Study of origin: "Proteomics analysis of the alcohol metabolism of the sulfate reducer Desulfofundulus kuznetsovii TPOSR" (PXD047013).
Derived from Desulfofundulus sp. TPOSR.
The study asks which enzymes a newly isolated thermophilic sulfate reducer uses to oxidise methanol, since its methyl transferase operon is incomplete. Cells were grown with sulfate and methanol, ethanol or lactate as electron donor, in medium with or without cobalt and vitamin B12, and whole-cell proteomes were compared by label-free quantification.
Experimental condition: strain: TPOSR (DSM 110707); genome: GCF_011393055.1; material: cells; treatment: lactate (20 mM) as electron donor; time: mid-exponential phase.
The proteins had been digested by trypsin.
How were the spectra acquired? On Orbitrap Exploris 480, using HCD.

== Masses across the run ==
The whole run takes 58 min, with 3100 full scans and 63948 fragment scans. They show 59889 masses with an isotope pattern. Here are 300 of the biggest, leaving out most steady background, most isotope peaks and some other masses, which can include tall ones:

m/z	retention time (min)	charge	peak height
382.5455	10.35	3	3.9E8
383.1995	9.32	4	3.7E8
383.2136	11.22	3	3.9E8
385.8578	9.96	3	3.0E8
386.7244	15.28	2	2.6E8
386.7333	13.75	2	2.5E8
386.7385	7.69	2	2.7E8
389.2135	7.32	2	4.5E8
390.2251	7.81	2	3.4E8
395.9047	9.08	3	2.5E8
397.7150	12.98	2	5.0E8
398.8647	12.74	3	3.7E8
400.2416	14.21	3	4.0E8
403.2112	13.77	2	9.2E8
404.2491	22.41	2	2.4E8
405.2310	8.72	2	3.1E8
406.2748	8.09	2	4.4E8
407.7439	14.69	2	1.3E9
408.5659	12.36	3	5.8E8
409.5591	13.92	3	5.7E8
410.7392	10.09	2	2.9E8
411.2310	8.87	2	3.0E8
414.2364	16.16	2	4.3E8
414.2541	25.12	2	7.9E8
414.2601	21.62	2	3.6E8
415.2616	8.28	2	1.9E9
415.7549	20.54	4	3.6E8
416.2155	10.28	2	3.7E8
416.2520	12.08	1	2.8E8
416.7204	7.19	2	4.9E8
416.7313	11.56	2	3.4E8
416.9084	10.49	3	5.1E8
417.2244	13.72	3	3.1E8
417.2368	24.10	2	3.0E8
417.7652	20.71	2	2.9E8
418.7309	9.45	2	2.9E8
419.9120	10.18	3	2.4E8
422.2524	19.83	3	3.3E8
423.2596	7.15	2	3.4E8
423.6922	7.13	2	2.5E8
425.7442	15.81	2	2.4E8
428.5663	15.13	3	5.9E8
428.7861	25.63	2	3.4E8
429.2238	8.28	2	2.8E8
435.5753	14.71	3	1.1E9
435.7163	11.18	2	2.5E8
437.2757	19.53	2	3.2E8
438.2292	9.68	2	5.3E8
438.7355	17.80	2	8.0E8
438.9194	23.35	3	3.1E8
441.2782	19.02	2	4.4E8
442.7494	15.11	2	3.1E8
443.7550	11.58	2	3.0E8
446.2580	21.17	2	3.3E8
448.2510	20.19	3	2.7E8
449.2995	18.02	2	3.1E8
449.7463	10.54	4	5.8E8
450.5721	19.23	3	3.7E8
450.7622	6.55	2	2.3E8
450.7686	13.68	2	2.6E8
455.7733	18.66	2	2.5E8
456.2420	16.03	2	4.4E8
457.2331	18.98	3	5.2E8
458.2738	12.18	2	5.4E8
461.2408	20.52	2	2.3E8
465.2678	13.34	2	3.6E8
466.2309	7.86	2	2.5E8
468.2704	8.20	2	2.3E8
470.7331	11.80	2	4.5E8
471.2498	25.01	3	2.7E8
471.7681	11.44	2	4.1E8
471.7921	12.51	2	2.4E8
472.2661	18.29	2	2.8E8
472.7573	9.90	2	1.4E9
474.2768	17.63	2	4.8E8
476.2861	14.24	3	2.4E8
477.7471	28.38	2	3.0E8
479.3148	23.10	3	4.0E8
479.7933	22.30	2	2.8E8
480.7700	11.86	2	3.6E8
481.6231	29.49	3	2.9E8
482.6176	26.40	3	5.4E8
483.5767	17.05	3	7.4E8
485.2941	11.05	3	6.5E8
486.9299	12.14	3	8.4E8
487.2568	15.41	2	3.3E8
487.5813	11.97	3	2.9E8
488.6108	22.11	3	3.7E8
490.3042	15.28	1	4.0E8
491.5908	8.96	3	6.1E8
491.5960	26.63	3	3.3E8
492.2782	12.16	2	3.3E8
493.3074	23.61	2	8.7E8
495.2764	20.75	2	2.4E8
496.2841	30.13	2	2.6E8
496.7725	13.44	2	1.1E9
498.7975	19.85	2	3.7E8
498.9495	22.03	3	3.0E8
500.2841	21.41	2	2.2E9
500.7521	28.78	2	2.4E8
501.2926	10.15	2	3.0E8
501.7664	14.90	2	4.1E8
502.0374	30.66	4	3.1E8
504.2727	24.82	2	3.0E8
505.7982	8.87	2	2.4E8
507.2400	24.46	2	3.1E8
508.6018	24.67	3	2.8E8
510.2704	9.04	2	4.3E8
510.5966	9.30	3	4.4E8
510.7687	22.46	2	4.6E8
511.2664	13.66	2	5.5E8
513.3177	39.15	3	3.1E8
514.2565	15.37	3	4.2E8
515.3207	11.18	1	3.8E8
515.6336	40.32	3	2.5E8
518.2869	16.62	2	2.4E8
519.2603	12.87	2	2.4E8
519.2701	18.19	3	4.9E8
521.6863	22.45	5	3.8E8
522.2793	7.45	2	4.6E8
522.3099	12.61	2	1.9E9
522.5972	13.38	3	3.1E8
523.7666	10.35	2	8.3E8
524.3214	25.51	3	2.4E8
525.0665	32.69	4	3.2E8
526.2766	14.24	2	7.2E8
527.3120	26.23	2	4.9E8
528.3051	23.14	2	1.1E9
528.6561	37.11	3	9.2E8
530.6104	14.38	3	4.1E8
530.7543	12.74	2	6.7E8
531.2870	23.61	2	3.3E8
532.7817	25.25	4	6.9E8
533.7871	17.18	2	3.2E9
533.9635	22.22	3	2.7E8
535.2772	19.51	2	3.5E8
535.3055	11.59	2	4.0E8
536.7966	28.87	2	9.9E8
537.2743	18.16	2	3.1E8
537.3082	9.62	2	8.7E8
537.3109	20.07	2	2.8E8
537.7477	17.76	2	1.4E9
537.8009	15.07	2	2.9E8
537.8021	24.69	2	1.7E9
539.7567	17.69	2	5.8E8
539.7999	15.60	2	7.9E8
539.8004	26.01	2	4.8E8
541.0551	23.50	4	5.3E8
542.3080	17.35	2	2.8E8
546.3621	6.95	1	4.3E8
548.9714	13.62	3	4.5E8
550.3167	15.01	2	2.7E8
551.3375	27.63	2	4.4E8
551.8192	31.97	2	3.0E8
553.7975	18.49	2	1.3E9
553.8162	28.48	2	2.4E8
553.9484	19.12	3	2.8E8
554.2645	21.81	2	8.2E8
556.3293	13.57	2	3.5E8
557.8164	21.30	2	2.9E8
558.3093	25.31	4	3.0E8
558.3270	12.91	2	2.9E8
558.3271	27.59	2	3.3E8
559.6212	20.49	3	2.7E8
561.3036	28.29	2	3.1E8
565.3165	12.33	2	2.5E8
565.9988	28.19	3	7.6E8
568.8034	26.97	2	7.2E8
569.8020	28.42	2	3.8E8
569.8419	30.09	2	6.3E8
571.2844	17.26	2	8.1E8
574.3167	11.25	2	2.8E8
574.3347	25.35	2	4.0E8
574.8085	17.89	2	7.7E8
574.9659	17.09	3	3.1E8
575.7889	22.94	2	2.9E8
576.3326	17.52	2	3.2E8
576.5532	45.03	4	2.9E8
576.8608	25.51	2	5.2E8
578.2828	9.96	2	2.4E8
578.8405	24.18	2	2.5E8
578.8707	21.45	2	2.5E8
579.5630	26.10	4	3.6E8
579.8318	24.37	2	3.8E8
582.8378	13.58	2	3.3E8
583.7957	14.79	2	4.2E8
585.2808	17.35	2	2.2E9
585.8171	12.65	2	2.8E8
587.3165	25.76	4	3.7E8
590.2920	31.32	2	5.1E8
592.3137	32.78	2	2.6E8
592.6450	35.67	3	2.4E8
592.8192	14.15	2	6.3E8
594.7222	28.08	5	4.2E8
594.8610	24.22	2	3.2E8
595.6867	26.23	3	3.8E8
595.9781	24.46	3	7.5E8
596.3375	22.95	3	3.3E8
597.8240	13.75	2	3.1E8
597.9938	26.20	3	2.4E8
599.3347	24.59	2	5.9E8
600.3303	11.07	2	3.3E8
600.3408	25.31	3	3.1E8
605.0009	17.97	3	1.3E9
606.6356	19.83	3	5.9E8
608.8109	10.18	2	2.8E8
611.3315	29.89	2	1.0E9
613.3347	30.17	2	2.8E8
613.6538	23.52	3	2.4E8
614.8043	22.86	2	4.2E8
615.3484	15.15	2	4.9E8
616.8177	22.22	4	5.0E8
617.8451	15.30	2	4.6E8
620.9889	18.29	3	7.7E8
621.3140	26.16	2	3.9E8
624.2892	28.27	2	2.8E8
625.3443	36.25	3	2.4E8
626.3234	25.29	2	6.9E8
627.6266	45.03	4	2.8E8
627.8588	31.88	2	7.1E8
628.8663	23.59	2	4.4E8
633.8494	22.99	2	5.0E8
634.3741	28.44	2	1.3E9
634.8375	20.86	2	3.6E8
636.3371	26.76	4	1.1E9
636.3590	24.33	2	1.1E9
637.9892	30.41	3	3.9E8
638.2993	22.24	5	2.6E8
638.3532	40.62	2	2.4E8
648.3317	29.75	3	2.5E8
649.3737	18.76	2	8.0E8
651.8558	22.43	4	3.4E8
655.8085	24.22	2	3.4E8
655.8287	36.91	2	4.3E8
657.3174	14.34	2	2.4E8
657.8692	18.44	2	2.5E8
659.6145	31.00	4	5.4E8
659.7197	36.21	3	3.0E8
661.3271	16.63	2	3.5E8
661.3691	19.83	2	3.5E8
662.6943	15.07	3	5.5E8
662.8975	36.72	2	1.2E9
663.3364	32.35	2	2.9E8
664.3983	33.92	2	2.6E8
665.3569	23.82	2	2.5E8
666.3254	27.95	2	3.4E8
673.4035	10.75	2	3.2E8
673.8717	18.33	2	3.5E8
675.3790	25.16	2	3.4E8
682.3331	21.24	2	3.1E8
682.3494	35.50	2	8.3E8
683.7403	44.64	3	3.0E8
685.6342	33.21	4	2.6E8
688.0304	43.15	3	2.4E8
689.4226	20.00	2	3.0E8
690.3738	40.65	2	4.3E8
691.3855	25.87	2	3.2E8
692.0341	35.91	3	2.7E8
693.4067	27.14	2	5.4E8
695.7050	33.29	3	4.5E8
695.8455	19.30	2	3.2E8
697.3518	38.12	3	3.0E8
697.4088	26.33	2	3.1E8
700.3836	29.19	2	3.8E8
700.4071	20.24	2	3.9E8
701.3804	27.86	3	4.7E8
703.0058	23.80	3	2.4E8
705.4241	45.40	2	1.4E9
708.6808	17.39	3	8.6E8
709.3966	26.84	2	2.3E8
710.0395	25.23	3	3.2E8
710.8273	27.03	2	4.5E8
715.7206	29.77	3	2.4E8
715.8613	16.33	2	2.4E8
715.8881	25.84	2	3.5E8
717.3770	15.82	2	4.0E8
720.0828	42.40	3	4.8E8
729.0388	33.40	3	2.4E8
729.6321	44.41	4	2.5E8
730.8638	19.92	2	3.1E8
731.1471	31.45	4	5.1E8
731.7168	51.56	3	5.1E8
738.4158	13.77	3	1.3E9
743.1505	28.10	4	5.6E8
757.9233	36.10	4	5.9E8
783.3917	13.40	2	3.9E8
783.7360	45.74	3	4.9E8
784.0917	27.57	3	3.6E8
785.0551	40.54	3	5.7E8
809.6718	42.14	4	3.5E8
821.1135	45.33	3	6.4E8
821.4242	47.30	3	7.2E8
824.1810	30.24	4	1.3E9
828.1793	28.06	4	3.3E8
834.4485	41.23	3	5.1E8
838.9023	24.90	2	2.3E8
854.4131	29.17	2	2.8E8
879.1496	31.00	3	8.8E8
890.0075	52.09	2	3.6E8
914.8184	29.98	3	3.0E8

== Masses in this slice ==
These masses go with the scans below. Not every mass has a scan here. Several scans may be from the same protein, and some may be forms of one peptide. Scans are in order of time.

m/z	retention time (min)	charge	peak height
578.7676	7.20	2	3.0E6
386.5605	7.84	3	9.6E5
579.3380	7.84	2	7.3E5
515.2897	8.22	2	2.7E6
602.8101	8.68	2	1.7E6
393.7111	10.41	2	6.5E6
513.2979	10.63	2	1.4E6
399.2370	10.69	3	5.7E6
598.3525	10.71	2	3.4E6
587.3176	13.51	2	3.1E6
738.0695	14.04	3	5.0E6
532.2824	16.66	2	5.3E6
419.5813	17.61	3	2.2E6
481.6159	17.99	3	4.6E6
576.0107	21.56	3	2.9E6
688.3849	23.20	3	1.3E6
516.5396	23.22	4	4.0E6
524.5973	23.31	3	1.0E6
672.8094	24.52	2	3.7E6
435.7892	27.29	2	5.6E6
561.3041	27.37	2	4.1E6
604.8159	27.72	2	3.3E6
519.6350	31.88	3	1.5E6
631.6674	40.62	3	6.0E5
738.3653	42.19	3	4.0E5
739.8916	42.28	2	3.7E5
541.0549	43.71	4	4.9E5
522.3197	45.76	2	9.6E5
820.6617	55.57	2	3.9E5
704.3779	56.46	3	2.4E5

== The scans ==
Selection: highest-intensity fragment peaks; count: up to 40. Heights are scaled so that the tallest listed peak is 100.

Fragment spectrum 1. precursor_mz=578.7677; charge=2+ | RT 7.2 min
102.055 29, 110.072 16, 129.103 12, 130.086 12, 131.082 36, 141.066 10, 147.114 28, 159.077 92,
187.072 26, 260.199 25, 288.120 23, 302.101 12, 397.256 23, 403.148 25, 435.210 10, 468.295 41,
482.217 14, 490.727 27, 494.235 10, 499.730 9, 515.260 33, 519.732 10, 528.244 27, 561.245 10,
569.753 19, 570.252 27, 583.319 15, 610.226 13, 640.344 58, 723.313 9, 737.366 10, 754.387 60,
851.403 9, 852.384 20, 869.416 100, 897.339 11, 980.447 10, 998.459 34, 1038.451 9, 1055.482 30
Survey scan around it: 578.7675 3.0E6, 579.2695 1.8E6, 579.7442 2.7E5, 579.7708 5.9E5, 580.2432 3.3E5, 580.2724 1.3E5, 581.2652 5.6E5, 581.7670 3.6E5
Peak labels: 147.114 (y_1), 260.199 (y_2), 397.256 (y_3), 468.295 (y_4), 583.319 (y_5), 640.344 (y_6), 754.387 (y_7), 869.416 (y_8), 435.210 (y_8++), 998.459 (y_9), 499.730 (y_9++), 1055.482 (y_10), 528.244 (y_10++), 159.077 (b_2), 288.120 (b_3), 403.148 (b_4), 897.339 (b_9), 129.103 (y_1-H2O), 130.086 (y_1-NH3), 737.366 (y_7-NH3), 851.403 (y_8-H2O), 852.384 (y_8-NH3), 980.447 (y_9-H2O), 490.727 (y_9-H2O++), 1038.451 (y_10-NH3), 519.732 (y_10-NH3++), 141.066 (b_2-H2O), 131.082 (a_2), 570.252 (precursor-NH3++), 187.072 (int. GE), 302.101 (int. GED), 102.055 (imm E), 110.072 (imm H)
Candidate: TGEDNGDAHLK (99%)
From: Secondary thiamine-phosphate synthase enzyme (SAMN02745219_00240, A0A1M6AQN3, Desulfofundulus thermosubterraneus)

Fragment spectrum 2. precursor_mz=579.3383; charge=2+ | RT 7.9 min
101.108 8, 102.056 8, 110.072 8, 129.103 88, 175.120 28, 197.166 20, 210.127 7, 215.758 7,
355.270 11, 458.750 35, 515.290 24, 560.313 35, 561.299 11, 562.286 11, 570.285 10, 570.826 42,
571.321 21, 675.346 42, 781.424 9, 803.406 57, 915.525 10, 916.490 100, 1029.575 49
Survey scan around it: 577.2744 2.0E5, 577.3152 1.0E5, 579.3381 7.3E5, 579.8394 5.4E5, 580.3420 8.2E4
Peak labels: 175.120 (y_1), 560.313 (y_5), 675.346 (y_6), 803.406 (y_7), 916.490 (y_8), 458.750 (y_8++), 1029.575 (y_9), 515.290 (y_9++), 355.270 (b_3), 101.108 (a_1), 570.826 (precursor-NH3++), 102.056 (imm E)
Candidate: KLLQDGKAER (99%)
From: Cyclic nucleotide-binding domain-containing protein (SAMN02745219_00165, A0A1M6AJ54, Desulfofundulus thermosubterraneus)

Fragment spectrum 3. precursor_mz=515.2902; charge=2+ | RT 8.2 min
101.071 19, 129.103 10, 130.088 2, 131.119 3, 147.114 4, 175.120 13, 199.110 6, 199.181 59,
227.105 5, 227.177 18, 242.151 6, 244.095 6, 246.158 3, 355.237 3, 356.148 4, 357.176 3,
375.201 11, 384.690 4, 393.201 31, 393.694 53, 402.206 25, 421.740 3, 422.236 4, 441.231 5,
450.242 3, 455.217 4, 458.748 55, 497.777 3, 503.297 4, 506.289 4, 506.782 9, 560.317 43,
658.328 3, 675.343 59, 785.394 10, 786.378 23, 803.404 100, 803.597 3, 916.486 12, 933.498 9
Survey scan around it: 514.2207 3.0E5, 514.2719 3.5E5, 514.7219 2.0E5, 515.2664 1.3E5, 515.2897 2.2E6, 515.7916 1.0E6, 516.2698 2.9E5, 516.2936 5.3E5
Against scan 2, this peptide measures about 128.10 Da lighter. Shared peaks include scan 2's y_1, y_5, y_6, y_7, y_8 and y_8++. Moved by the same mass: scan 2's b_3 to 227.177 (b_2 here).
Peak labels: 175.120 (y_1), 375.201 (y_3), 503.297 (y_4), 560.317 (y_5), 675.343 (y_6), 803.404 (y_7), 402.206 (y_7++), 916.486 (y_8), 458.748 (y_8++), 227.177 (b_2), 355.237 (b_3), 785.394 (y_7-H2O), 786.378 (y_7-NH3), 393.201 (y_7-H2O++), 393.694 (y_7-NH3++), 199.181 (a_2), 506.289 (precursor-H2O++), 506.782 (precursor-NH3++), 242.151 (int. LQ), 244.095 (int. QD), 357.176 (int. LQD), 101.071 (imm Q)
Candidate: LLQDGKAER (99%)
From: Cyclic nucleotide-binding domain-containing protein (SAMN02745219_00165, A0A1M6AJ54, Desulfofundulus thermosubterraneus)

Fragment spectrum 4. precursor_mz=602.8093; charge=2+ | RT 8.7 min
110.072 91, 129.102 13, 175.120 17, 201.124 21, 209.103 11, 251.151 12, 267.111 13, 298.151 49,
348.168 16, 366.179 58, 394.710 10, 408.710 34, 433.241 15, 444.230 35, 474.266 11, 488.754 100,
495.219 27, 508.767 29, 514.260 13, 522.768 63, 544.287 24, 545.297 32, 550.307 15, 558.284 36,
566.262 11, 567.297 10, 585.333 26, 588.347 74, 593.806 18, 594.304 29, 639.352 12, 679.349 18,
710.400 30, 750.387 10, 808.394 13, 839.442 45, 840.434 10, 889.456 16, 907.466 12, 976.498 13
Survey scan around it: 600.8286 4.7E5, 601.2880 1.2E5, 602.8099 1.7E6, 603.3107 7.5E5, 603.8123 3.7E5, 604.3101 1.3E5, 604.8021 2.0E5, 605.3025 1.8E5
Peak labels: 298.151 (y_3), 639.352 (y_6), 710.400 (y_7), 839.442 (y_8), 976.498 (y_9), 488.754 (y_9++), 545.297 (y_10++), 366.179 (b_3), 495.219 (b_4), 566.262 (b_5), 808.394 (b_7), 907.466 (b_8), 522.768 (b_9++), 558.284 (b_10++), 348.168 (b_3-H2O), 889.456 (b_8-H2O), 514.260 (b_9-NH3++), 201.124 (a_2), 593.806 (precursor-H2O++), 594.304 (precursor-NH3++), 209.103 (int. HA), 251.151 (int. LH), 267.111 (int. HE), 110.072 (imm H)
Candidate: DLHEANKVHAA (99%)
From: Transcription-repair-coupling factor (mfd, A0A1M6CV86, Desulfofundulus thermosubterraneus)

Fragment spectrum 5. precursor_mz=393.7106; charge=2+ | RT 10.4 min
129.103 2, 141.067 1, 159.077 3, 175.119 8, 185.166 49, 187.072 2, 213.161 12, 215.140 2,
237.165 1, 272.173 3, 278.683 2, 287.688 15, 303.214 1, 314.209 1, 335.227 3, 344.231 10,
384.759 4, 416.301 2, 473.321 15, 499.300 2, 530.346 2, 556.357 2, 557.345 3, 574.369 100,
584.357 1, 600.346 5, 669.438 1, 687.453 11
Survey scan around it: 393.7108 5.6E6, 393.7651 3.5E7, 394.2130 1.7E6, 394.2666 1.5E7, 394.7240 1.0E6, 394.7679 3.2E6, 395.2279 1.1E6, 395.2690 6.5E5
Peak labels: 175.119 (y_1), 272.173 (y_2), 499.300 (y_4), 600.346 (y_5), 187.072 (b_2), 159.077 (a_2)
Candidate: GETLNPR (90%)
From: Recombinase domain-containing protein (GFC01_11580, A0A6N7IUT8, Desulfofundulus thermobenzoicus)

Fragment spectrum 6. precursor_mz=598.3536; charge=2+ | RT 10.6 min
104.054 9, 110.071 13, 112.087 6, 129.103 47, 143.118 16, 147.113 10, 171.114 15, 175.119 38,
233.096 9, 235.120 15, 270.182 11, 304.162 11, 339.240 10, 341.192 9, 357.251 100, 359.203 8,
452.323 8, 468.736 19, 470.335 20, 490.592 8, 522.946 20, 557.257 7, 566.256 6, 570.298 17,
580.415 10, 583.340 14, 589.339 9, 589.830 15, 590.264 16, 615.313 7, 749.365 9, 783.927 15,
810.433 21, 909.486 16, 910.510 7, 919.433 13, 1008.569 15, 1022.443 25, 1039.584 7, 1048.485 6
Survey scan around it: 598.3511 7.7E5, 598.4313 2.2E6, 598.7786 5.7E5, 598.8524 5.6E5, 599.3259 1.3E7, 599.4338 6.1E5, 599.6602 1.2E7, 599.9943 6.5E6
Peak labels: 175.119 (y_1), 359.203 (y_3), 570.298 (y_5), 171.114 (b_2), 270.182 (b_3), 341.192 (y_3-H2O), 810.433 (y_7-NH3), 909.486 (y_8-NH3), 1008.569 (y_9-NH3), 143.118 (a_2), 589.339 (precursor-H2O++), 589.830 (precursor-NH3++), 112.087 (imm R-NH3)
Candidate: AVVVTRPNSPR (98%)
From: tetrahydrofolate synthase (SAMN02745219_01502, A0A1M6FKJ0, Desulfofundulus thermosubterraneus)

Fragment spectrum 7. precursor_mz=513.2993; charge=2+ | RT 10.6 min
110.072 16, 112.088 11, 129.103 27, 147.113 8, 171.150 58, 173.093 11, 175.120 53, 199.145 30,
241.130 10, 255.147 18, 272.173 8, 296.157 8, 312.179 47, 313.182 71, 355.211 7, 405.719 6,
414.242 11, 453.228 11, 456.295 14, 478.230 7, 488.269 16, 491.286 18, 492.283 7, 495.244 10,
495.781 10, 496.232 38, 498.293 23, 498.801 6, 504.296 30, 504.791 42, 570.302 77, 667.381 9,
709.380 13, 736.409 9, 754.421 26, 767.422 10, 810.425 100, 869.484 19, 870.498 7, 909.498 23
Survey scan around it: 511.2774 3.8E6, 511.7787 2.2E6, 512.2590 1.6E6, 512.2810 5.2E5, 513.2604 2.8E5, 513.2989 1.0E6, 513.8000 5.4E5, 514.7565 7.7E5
Peak labels: 175.120 (y_1), 272.173 (y_2), 570.302 (y_5), 199.145 (b_2), 456.295 (b_4), 754.421 (b_7), 255.147 (y_2-NH3), 709.380 (y_6-NH3), 810.425 (y_7-NH3), 405.719 (y_7-NH3++), 909.498 (y_8-NH3), 736.409 (b_7-H2O), 171.150 (a_2), 504.296 (precursor-H2O++), 355.211 (int. TRP), 112.088 (imm R-NH3)
Candidate: VVTRPNSPR (99%)
From: tetrahydrofolate synthase (SAMN02745219_01502, A0A1M6FKJ0, Desulfofundulus thermosubterraneus)

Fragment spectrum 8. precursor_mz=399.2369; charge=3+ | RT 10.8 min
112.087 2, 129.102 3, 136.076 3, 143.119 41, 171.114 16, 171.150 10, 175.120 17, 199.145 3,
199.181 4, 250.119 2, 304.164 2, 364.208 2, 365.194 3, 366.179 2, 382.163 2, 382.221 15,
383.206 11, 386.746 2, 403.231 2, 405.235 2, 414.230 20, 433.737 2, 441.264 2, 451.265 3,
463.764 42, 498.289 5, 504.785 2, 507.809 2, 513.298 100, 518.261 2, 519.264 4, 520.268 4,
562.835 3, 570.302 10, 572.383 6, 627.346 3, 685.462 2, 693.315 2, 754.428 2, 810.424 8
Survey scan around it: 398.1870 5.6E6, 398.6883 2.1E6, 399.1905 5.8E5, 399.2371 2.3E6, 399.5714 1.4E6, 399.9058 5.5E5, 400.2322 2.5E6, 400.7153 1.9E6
The same neutral mass as scan 6, at another charge and at about the same time. Recurring here: scan 6's b_2, y_1 and y_5.
Peak labels: 175.120 (y_1), 570.302 (y_5), 414.230 (y_7++), 463.764 (y_8++), 513.298 (y_9++), 562.835 (y_10++), 171.114 (b_2), 810.424 (y_7-NH3), 504.785 (y_9-NH3++), 143.119 (a_2), 171.150 (int. VV-CO), 199.145 (int. VV), 112.087 (imm R-NH3)
Candidate: AVVVTRPNSPR (99%)
From: tetrahydrofolate synthase (SAMN02745219_01502, A0A1M6FKJ0, Desulfofundulus thermosubterraneus)

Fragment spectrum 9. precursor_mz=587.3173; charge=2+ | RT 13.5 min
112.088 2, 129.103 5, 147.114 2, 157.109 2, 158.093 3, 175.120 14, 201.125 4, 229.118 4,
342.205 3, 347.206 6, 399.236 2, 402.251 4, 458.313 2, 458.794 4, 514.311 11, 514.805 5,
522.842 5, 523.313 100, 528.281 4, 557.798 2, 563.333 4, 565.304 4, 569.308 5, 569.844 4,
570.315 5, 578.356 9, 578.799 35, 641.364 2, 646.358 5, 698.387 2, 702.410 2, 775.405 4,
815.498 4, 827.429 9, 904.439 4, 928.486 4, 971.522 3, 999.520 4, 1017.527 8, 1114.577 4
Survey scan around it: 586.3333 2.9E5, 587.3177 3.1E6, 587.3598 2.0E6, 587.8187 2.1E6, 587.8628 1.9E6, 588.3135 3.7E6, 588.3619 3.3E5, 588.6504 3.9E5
Peak labels: 175.120 (y_1), 347.206 (y_3), 646.358 (y_6), 775.405 (y_7), 904.439 (y_8), 1017.527 (y_9), 399.236 (b_3), 528.281 (b_4), 641.364 (b_5), 698.387 (b_6), 827.429 (b_7), 928.486 (b_8), 999.520 (b_9), 157.109 (y_1-H2O), 158.093 (y_1-NH3), 971.522 (a_9), 578.799 (precursor-NH3++), 112.088 (imm R-NH3)
Candidate: RLEELGETAR (99%)
From: Transcription-repair-coupling factor (mfd, A0A1M6CV86, Desulfofundulus thermosubterraneus)

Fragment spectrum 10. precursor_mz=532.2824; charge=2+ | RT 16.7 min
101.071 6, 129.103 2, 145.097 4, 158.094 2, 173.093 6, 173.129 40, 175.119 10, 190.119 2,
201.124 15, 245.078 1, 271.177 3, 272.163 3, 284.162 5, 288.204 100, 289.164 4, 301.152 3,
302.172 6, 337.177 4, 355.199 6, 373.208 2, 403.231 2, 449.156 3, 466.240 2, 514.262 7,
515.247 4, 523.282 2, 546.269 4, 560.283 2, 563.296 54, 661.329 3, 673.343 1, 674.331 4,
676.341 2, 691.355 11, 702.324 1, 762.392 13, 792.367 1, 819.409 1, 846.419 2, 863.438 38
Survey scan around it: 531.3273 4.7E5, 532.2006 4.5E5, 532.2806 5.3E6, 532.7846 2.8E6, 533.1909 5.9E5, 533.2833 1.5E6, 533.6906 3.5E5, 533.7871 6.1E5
Peak labels: 175.119 (y_1), 466.240 (y_4), 563.296 (y_5), 691.355 (y_6), 762.392 (y_7), 863.438 (y_8), 201.124 (b_2), 302.172 (b_3), 373.208 (b_4), 158.094 (y_1-NH3), 546.269 (y_5-NH3), 673.343 (y_6-H2O), 674.331 (y_6-NH3), 337.177 (y_6-H2O++), 846.419 (y_8-NH3), 284.162 (b_3-H2O), 355.199 (b_4-H2O), 173.129 (a_2), 523.282 (precursor-H2O++), 145.097 (int. TA-CO), 173.093 (int. TA), 301.152 (int. TAQ), 101.071 (imm Q)
Candidate: SITAQPGSFR (99%)
From: Transcription-repair-coupling factor (mfd, A0A1M6CV86, Desulfofundulus thermosubterraneus)

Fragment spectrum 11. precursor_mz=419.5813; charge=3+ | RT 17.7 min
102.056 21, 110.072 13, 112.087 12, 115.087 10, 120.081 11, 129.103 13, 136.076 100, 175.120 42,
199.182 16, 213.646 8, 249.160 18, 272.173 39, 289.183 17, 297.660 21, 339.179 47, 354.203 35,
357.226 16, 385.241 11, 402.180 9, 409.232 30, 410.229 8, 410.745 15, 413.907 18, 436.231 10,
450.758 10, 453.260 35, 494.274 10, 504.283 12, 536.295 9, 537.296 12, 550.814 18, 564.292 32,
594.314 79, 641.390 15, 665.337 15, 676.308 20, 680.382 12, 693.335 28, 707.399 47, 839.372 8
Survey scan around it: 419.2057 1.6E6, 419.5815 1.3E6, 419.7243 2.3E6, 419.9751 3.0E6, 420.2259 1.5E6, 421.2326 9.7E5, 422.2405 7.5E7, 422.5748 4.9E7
Peak labels: 175.120 (y_1), 289.183 (y_4++), 450.758 (y_7++), 494.274 (y_8++), 550.814 (y_9++), 357.226 (b_3), 680.382 (b_6), 413.907 (precursor-NH3+++), 102.056 (imm E), 112.087 (imm R-NH3), 120.081 (imm F)
Candidate: RLSPPEVFRR (99%)
From: Transcription-repair-coupling factor (mfd, A0A1M6CV86, Desulfofundulus thermosubterraneus)

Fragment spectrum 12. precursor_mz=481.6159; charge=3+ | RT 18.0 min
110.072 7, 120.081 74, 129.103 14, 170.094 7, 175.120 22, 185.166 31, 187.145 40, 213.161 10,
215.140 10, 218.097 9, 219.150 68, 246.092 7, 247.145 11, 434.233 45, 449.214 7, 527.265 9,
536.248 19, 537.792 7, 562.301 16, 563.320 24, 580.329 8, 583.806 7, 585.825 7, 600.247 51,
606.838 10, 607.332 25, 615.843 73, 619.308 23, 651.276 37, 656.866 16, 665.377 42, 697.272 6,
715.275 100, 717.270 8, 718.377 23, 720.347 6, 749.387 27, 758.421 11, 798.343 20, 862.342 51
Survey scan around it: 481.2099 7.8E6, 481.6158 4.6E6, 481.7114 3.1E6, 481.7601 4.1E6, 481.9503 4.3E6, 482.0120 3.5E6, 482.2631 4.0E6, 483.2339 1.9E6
Peak labels: 175.120 (y_1), 580.329 (y_9++), 615.843 (y_10++), 665.377 (y_11++), 213.161 (b_2), 606.838 (y_10-H2O++), 607.332 (y_10-NH3++), 656.866 (y_11-NH3++), 185.166 (a_2)
Candidate: IVAMGREELLRR (90%)
From: Peptidoglycan/xylan/chitin deacetylase, PgdA/CDA1 family (SAMN02745219_00614, A0A1M6CA65, Desulfofundulus thermosubterraneus)

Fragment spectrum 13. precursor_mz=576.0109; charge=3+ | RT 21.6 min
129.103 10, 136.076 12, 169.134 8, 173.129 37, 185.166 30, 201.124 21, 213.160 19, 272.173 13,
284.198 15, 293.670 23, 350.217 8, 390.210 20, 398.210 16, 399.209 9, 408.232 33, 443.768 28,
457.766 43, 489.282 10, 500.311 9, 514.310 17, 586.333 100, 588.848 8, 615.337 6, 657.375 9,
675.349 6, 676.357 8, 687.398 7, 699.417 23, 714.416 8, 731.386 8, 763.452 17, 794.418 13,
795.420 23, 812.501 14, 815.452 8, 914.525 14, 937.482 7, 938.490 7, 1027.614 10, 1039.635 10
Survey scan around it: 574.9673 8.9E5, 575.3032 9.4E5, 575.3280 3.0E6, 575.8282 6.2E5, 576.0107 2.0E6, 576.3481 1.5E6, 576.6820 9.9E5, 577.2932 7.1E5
Peak labels: 390.210 (y_4), 489.282 (y_5), 586.333 (y_6), 293.670 (y_6++), 699.417 (y_7), 350.217 (y_7++), 812.501 (y_8), 1039.635 (y_10), 588.848 (y_11++), 657.375 (y_12++), 763.452 (y_14++), 201.124 (b_2), 687.398 (b_6), 815.452 (b_7), 408.232 (b_7++), 914.525 (b_8), 457.766 (b_8++), 1027.614 (b_9), 514.310 (b_9++), 173.129 (a_2), 185.166 (int. LV-CO), 213.160 (int. LV)
Candidate: SILVHHQVILPVTGGR (99%)
From: Secondary thiamine-phosphate synthase enzyme (SAMN02745219_00240, A0A1M6AQN3, Desulfofundulus thermosubterraneus)

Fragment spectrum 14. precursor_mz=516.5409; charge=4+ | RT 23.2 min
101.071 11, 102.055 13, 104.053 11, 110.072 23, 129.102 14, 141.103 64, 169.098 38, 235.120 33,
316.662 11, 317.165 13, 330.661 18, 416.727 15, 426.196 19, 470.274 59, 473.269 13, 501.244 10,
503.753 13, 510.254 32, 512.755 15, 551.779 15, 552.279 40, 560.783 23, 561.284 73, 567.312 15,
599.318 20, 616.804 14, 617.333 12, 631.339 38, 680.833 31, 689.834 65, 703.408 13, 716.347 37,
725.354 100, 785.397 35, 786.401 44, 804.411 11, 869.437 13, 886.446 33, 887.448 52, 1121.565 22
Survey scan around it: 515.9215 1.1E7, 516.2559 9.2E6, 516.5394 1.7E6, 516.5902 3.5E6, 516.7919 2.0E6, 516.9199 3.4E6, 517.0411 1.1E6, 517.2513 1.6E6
Peak labels: 703.408 (y_6), 416.727 (b_6++), 473.269 (b_7++), 567.312 (b_9++), 631.339 (b_10++), 129.102 (y_1-H2O), 101.071 (imm Q), 102.055 (imm E)
Candidate: RREYINITSQVEEAVKK (90%)
From: Secondary thiamine-phosphate synthase enzyme (SAMN02745219_00240, A0A1M6AQN3, Desulfofundulus thermosubterraneus)

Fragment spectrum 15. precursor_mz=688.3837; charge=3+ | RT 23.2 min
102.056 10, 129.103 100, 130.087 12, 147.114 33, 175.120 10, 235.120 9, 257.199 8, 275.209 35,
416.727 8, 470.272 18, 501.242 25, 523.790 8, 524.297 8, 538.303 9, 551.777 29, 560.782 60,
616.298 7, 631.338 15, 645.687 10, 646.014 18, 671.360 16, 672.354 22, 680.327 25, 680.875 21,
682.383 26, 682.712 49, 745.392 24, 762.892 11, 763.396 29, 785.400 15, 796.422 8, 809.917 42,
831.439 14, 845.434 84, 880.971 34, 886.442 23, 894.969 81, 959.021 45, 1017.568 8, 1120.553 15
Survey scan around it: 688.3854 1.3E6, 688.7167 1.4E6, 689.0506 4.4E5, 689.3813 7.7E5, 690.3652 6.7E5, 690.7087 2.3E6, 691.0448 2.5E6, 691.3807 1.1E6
Peak labels: 147.114 (y_1), 275.209 (y_2), 1017.568 (y_9), 416.727 (b_6++), 523.790 (b_8++), 631.338 (b_10++), 680.875 (b_11++), 745.392 (b_12++), 809.917 (b_13++), 845.434 (b_14++), 894.969 (b_15++), 959.021 (b_16++), 129.103 (y_1-H2O), 130.087 (y_1-NH3), 257.199 (y_2-H2O), 672.354 (b_11-NH3++), 682.383 (precursor-H2O+++), 682.712 (precursor-NH3+++), 102.056 (imm E), 524.297 (b_8++ M+1)
Candidate: RREYINITSQVEEAVKK (99%)
From: Secondary thiamine-phosphate synthase enzyme (SAMN02745219_00240, A0A1M6AQN3, Desulfofundulus thermosubterraneus)

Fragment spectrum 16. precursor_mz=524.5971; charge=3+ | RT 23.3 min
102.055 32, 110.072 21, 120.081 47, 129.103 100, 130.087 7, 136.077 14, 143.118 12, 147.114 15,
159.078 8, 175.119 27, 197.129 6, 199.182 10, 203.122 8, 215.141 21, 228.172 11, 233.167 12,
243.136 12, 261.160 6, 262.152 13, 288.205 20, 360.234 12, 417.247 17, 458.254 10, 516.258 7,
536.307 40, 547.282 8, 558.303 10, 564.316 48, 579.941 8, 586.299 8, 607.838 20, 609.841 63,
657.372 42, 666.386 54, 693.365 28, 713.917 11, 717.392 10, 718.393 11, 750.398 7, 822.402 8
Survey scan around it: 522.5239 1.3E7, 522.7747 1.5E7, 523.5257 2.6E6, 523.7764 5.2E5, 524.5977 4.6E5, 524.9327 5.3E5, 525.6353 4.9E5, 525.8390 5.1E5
Peak labels: 175.119 (y_1), 288.205 (y_2), 417.247 (y_3), 564.316 (y_4), 693.365 (y_5), 822.402 (y_6), 228.172 (b_2), 102.055 (imm E), 120.081 (imm F)
Candidate: VKFSSSNEEFEIR (99%)
From: Transcription-repair-coupling factor (mfd, A0A1M6CV86, Desulfofundulus thermosubterraneus)

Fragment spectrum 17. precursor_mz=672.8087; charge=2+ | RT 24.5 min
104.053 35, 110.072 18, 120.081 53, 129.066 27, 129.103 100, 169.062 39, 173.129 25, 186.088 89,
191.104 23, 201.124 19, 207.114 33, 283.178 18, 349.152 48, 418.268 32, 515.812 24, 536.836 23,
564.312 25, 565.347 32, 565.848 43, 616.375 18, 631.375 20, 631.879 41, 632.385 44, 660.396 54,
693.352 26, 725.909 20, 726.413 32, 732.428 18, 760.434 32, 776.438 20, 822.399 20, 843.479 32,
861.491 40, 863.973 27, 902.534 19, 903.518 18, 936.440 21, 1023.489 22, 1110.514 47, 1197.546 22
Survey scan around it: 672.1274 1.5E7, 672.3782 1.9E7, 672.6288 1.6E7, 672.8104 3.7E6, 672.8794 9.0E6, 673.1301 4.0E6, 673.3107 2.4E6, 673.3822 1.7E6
Compared with scan 16, the neutral mass is about 227.17 Da lighter. Recurring here: scan 16's y_4, y_5 and y_6.
Peak labels: 564.312 (y_4), 693.352 (y_5), 822.399 (y_6), 936.440 (y_7), 1023.489 (y_8), 1110.514 (y_9), 1197.546 (y_10), 207.114 (a_2), 120.081 (imm F)
Candidate: FSSSNEEFEIR (99%)
From: Transcription-repair-coupling factor (mfd, A0A1M6CV86, Desulfofundulus thermosubterraneus)

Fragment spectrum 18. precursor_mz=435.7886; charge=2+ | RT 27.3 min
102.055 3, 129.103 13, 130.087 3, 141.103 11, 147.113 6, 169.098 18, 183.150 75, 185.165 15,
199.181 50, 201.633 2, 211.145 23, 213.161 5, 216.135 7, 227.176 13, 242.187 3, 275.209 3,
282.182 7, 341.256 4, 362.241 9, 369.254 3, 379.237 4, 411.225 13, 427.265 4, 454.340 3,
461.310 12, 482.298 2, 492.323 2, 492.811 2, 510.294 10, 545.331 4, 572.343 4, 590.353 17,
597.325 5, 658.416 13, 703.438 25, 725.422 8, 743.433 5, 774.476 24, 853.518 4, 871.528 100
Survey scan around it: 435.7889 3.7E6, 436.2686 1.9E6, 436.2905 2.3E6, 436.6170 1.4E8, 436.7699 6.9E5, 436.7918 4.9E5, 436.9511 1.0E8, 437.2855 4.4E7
Peak labels: 545.331 (y_5), 658.416 (y_6), 213.161 (b_2), 454.340 (b_4), 185.165 (a_2), 427.265 (precursor-NH3++), 102.055 (imm E)
Candidate: VIIKVLGE (90%)
From: Secondary thiamine-phosphate synthase enzyme (SAMN02745219_00240, A0A1M6AQN3, Desulfofundulus thermosubterraneus)
Probably co-isolated: ILPIPAIEVSKK (3+, m/z 436.62): 147.113 (y_1), 227.176 (b_2), 275.209 (y_2), 362.241 (y_3), 461.310 (y_4), 590.353 (y_5), 703.438 (y_6), 774.476 (y_7), 871.528 (y_8)

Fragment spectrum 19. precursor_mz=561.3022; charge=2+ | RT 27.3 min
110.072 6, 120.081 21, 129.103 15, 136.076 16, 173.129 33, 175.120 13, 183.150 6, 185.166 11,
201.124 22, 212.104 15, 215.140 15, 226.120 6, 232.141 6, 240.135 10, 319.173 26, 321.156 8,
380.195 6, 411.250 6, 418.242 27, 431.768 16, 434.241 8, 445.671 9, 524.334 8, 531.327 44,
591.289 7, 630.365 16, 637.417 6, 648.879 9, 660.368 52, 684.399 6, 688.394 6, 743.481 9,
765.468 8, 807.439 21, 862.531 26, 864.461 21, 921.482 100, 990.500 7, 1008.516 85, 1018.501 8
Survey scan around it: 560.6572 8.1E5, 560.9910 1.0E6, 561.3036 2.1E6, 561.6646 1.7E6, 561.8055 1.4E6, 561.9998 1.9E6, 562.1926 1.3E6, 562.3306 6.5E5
Peak labels: 175.120 (y_1), 232.141 (y_2), 319.173 (y_3), 418.242 (y_4), 531.327 (y_5), 660.368 (y_6), 807.439 (y_7), 864.461 (y_8), 921.482 (y_9), 1008.516 (y_10), 201.124 (b_2), 990.500 (y_10-H2O), 240.135 (b_3-H2O), 173.129 (a_2), 120.081 (imm F)
Candidate: LSGGFELVSGR (99%)
From: Transcription-repair-coupling factor (mfd, A0A1M6CV86, Desulfofundulus thermosubterraneus)

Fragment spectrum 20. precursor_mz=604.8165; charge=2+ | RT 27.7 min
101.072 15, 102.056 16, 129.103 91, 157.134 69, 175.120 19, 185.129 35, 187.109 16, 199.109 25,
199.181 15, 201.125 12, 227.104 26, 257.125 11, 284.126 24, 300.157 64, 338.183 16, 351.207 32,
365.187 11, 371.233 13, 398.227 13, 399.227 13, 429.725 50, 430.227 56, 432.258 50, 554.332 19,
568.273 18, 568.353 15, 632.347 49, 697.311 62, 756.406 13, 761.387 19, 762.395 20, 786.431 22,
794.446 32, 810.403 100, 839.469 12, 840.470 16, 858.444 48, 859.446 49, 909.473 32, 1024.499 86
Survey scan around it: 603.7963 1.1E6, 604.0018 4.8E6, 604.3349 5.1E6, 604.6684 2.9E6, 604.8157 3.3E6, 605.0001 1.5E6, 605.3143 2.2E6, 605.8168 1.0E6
Peak labels: 175.120 (y_1), 338.183 (y_2), 568.273 (y_4), 697.311 (y_5), 810.403 (y_6), 909.473 (y_7), 1024.499 (y_8), 185.129 (b_2), 300.157 (b_3), 399.227 (b_4), 157.134 (a_2), 371.233 (a_4), 102.056 (imm E)
Candidate: ALDVLETEYR (99%)
From: Transcription-repair-coupling factor (mfd, A0A1M6CV86, Desulfofundulus thermosubterraneus)
Probably co-isolated: IIQQAVEGLPEGPIM(+15.99)AK (3+, m/z 604.00): 365.187 (y_3), 554.332 (b_5), 632.347 (y_6), 761.387 (y_7), 839.469 (b_8), 858.444 (y_8)

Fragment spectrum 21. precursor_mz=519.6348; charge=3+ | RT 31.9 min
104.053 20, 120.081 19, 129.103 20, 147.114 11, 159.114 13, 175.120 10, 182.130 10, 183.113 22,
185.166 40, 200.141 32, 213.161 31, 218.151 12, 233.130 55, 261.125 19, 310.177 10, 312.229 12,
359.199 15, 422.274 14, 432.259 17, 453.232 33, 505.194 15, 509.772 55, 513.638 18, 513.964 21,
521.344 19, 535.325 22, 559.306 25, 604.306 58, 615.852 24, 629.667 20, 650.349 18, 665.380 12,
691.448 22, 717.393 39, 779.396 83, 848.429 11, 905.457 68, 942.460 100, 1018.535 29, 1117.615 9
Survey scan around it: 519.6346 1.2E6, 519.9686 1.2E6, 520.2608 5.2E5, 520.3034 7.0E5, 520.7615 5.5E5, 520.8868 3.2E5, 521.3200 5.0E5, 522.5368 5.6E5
Peak labels: 175.120 (y_1), 432.259 (y_3), 604.306 (y_5), 717.393 (y_6), 359.199 (y_6++), 848.429 (y_7), 905.457 (y_8), 453.232 (y_8++), 1018.535 (y_9), 509.772 (y_9++), 1117.615 (y_10), 559.306 (y_10++), 615.852 (y_11++), 665.380 (y_12++), 310.177 (b_3-NH3), 422.274 (b_4-H2O), 521.344 (b_5-H2O), 691.448 (b_7-H2O), 200.141 (a_2), 513.638 (precursor-H2O+++), 513.964 (precursor-NH3+++), 185.166 (int. VL-CO), 213.161 (int. VL), 312.229 (int. VVL), 104.053 (imm M)
Candidate: QVVLVIGMLGDKER (99%)
From: tetrahydrofolate synthase (SAMN02745219_01502, A0A1M6FKJ0, Desulfofundulus thermosubterraneus)

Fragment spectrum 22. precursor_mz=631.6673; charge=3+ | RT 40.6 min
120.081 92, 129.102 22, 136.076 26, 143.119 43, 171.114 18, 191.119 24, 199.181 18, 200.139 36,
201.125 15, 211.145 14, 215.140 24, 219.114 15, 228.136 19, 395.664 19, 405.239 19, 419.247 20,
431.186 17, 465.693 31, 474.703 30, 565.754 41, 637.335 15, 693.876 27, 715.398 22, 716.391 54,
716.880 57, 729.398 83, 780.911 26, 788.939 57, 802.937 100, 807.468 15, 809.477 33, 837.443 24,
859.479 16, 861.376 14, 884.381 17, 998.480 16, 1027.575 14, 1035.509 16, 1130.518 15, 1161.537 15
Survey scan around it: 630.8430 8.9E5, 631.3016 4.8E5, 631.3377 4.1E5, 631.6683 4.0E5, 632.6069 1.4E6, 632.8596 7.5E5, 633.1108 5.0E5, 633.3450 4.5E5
Peak labels: no ion series assigned
Candidate: none found

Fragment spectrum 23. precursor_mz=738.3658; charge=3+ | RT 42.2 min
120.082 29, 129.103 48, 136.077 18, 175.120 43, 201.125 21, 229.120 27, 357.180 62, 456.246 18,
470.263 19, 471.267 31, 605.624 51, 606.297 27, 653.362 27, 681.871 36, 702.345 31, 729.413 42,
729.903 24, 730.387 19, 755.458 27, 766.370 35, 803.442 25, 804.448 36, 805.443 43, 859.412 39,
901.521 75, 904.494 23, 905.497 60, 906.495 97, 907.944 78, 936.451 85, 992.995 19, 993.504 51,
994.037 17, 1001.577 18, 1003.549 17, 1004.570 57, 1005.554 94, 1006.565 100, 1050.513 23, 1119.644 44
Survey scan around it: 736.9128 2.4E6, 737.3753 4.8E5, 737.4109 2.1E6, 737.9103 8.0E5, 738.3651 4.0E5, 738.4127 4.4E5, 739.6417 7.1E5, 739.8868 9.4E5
Peak labels: 175.120 (y_1), 702.345 (y_11++), 766.370 (y_12++), 859.412 (y_13++), 907.944 (y_14++), 936.451 (y_15++), 992.995 (y_16++), 1050.513 (y_17++), 229.120 (b_2), 201.125 (a_2), 120.082 (imm F), 136.077 (imm Y)
Candidate: LDLGPWQQVYYAEFDGRR (90%)
From: Secondary thiamine-phosphate synthase enzyme (SAMN02745219_00240, A0A1M6AQN3, Desulfofundulus thermosubterraneus)

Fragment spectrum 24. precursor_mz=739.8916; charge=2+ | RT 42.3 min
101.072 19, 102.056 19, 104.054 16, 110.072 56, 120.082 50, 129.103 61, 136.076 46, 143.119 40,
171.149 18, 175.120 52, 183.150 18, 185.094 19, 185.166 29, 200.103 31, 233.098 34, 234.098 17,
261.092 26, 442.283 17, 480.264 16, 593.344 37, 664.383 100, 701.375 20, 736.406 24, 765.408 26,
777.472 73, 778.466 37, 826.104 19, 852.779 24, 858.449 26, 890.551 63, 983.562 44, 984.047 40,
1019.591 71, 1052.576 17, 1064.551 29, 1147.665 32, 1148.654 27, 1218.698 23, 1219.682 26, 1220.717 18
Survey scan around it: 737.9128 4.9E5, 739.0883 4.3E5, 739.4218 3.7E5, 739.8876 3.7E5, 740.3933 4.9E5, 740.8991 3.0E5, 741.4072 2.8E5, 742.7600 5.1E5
Peak labels: 175.120 (y_1), 480.264 (y_4), 593.344 (y_5), 664.383 (y_6), 777.472 (y_7), 890.551 (y_8), 1019.591 (y_9), 1147.665 (y_10), 1218.698 (y_11), 261.092 (b_2), 102.056 (a_1), 233.098 (a_2), 200.103 (int. AQ), 101.072 (imm Q), 104.054 (imm M), 136.076 (imm Y)
Candidate: EMAQELLALYAAR (99%)
From: Transcription-repair-coupling factor (mfd, A0A1M6CV86, Desulfofundulus thermosubterraneus)

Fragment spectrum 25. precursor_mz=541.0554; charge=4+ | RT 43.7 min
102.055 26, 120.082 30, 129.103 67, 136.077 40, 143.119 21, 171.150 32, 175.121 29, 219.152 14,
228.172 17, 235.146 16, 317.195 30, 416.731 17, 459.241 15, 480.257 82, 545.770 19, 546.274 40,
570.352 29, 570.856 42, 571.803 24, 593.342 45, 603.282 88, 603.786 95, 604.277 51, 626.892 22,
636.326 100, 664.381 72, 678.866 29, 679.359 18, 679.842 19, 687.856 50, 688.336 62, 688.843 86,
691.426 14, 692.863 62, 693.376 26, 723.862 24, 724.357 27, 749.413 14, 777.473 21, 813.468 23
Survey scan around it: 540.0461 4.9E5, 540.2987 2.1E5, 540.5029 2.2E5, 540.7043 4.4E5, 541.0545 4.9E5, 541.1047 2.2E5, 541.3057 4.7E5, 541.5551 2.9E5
Compared with scan 24, this peptide measures about 682.42 Da heavier. The peaks in common include scan 24's y_1, y_4, y_5, y_6 and y_7.
Peak labels: 175.121 (y_1), 317.195 (y_3), 480.257 (y_4), 593.342 (y_5), 664.381 (y_6), 777.473 (y_7), 228.172 (b_2), 571.803 (b_10++), 636.326 (b_11++), 692.863 (b_12++), 749.413 (b_13++), 102.055 (imm E), 136.077 (imm Y)
Candidate: VKEAVREMAQELLALYAAR (99%)
From: Transcription-repair-coupling factor (mfd, A0A1M6CV86, Desulfofundulus thermosubterraneus)

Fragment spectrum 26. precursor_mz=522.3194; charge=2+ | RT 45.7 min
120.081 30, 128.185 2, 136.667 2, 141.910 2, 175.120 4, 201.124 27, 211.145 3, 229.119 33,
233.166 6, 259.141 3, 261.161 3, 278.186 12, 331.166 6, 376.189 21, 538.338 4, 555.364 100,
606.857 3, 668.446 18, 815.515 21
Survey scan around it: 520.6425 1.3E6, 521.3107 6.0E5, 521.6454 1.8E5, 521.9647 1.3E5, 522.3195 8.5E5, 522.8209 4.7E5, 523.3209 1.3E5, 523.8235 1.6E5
Peak labels: 175.120 (y_1), 555.364 (y_5), 278.186 (y_5++), 668.446 (y_6), 815.515 (y_7), 229.119 (b_2), 376.189 (b_3), 538.338 (y_5-NH3), 201.124 (a_2), 211.145 (int. IP), 233.166 (int. LF-CO), 261.161 (int. LF), 120.081 (imm F)
Candidate: DLFIPLLGR (99%)
From: tetrahydrofolate synthase (SAMN02745219_01502, A0A1M6FKJ0, Desulfofundulus thermosubterraneus)

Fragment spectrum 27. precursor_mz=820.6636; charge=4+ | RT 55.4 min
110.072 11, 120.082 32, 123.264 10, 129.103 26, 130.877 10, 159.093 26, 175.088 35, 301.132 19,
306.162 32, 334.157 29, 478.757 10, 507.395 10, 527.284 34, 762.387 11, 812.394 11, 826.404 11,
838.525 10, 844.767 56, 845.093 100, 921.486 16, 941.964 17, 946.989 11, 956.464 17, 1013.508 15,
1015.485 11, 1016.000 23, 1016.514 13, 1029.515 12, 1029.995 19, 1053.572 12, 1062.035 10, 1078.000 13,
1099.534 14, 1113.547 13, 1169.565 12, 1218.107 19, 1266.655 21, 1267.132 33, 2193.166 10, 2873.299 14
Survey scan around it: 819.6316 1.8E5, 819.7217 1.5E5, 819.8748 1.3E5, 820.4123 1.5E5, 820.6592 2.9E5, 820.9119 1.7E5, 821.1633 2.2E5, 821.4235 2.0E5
Peak labels: no ion series assigned
Candidate: none found

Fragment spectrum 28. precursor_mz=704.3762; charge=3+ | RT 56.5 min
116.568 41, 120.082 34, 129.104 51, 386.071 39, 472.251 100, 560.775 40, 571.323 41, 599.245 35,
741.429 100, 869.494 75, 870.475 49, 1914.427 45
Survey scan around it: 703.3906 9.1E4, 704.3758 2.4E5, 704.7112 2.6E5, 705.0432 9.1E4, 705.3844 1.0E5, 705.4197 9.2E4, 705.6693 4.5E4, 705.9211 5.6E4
Peak labels: 472.251 (y_4), 571.323 (y_5), 741.429 (y_7), 869.494 (y_8)
Candidate: VMDLDQVAAWLQGLVPEAR (60%)
From: Transcription-repair-coupling factor (mfd, A0A1M6CV86, Desulfofundulus thermosubterraneus), if the peptide is right

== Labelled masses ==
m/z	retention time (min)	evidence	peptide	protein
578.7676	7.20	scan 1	TGEDNGDAHLK	Secondary thiamine-phosphate synthase enzyme (A0A1M6AQN3)
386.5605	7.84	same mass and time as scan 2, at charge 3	KLLQDGKAER	Cyclic nucleotide-binding domain-containing protein (A0A1M6AJ54)
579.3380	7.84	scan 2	KLLQDGKAER	Cyclic nucleotide-binding domain-containing protein (A0A1M6AJ54)
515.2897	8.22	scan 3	LLQDGKAER	Cyclic nucleotide-binding domain-containing protein (A0A1M6AJ54)
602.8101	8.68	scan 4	DLHEANKVHAA	mfd
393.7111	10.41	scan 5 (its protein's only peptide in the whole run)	GETLNPR	Recombinase domain-containing protein (A0A6N7IUT8) (rests on one peptide)
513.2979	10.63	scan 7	VVTRPNSPR	tetrahydrofolate synthase (A0A1M6FKJ0)
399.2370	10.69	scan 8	AVVVTRPNSPR	tetrahydrofolate synthase (A0A1M6FKJ0)
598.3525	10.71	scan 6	AVVVTRPNSPR	tetrahydrofolate synthase (A0A1M6FKJ0)
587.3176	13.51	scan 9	RLEELGETAR	mfd
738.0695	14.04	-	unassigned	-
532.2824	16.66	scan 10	SITAQPGSFR	mfd
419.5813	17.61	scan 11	RLSPPEVFRR	mfd
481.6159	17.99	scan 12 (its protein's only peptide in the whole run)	IVAMGREELLRR	Peptidoglycan/xylan/chitin deacetylase, PgdA/CDA1 family (A0A1M6CA65) (rests on one peptide)
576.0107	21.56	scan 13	SILVHHQVILPVTGGR	Secondary thiamine-phosphate synthase enzyme (A0A1M6AQN3)
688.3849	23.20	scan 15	RREYINITSQVEEAVKK	Secondary thiamine-phosphate synthase enzyme (A0A1M6AQN3)
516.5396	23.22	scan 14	RREYINITSQVEEAVKK	Secondary thiamine-phosphate synthase enzyme (A0A1M6AQN3)
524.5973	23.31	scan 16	VKFSSSNEEFEIR	mfd
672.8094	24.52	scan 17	FSSSNEEFEIR	mfd
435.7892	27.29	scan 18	VIIKVLGE	Secondary thiamine-phosphate synthase enzyme (A0A1M6AQN3)
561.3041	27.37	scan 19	LSGGFELVSGR	mfd
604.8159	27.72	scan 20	ALDVLETEYR	mfd
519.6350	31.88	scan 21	QVVLVIGMLGDKER	tetrahydrofolate synthase (A0A1M6FKJ0)
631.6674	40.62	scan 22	unassigned	-
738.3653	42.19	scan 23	LDLGPWQQVYYAEFDGRR	Secondary thiamine-phosphate synthase enzyme (A0A1M6AQN3)
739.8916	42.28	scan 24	EMAQELLALYAAR	mfd
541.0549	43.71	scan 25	VKEAVREMAQELLALYAAR	mfd
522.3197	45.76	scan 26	DLFIPLLGR	tetrahydrofolate synthase (A0A1M6FKJ0)
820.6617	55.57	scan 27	unassigned	-
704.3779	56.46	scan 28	VMDLDQVAAWLQGLVPEAR (uncertain)	mfd, if the peptide is right

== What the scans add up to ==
- Scans 1, 13, 14, 15, 18 and 23: 5 peptides of Secondary thiamine-phosphate synthase enzyme (SAMN02745219_00240, A0A1M6AQN3, Desulfofundulus thermosubterraneus). These scans cover residues 15-31, 82-126 and 130-137 of its 137 residues.
- Scans 2 and 3: 2 peptides of Cyclic nucleotide-binding domain-containing protein (SAMN02745219_00165, A0A1M6AJ54, Desulfofundulus thermosubterraneus). These scans cover residues 199-208 of its 363 residues.
- Scans 4, 9, 10, 11, 16, 17, 19, 20, 24 and 25: 10 peptides of Transcription-repair-coupling factor (mfd, A0A1M6CV86, Desulfofundulus thermosubterraneus). These scans cover residues 128-137, 239-248, 265-274, 461-471, 585-603, 1100-1109, 1134-1146 and 1169-1179 of its 1179 residues. Scan 28 may belong here too.
- Scans 6, 7, 8, 21 and 26: 4 peptides of tetrahydrofolate synthase (SAMN02745219_01502, A0A1M6FKJ0, Desulfofundulus thermosubterraneus). These scans cover residues 280-288, 364-377 and 390-400 of its 473 residues.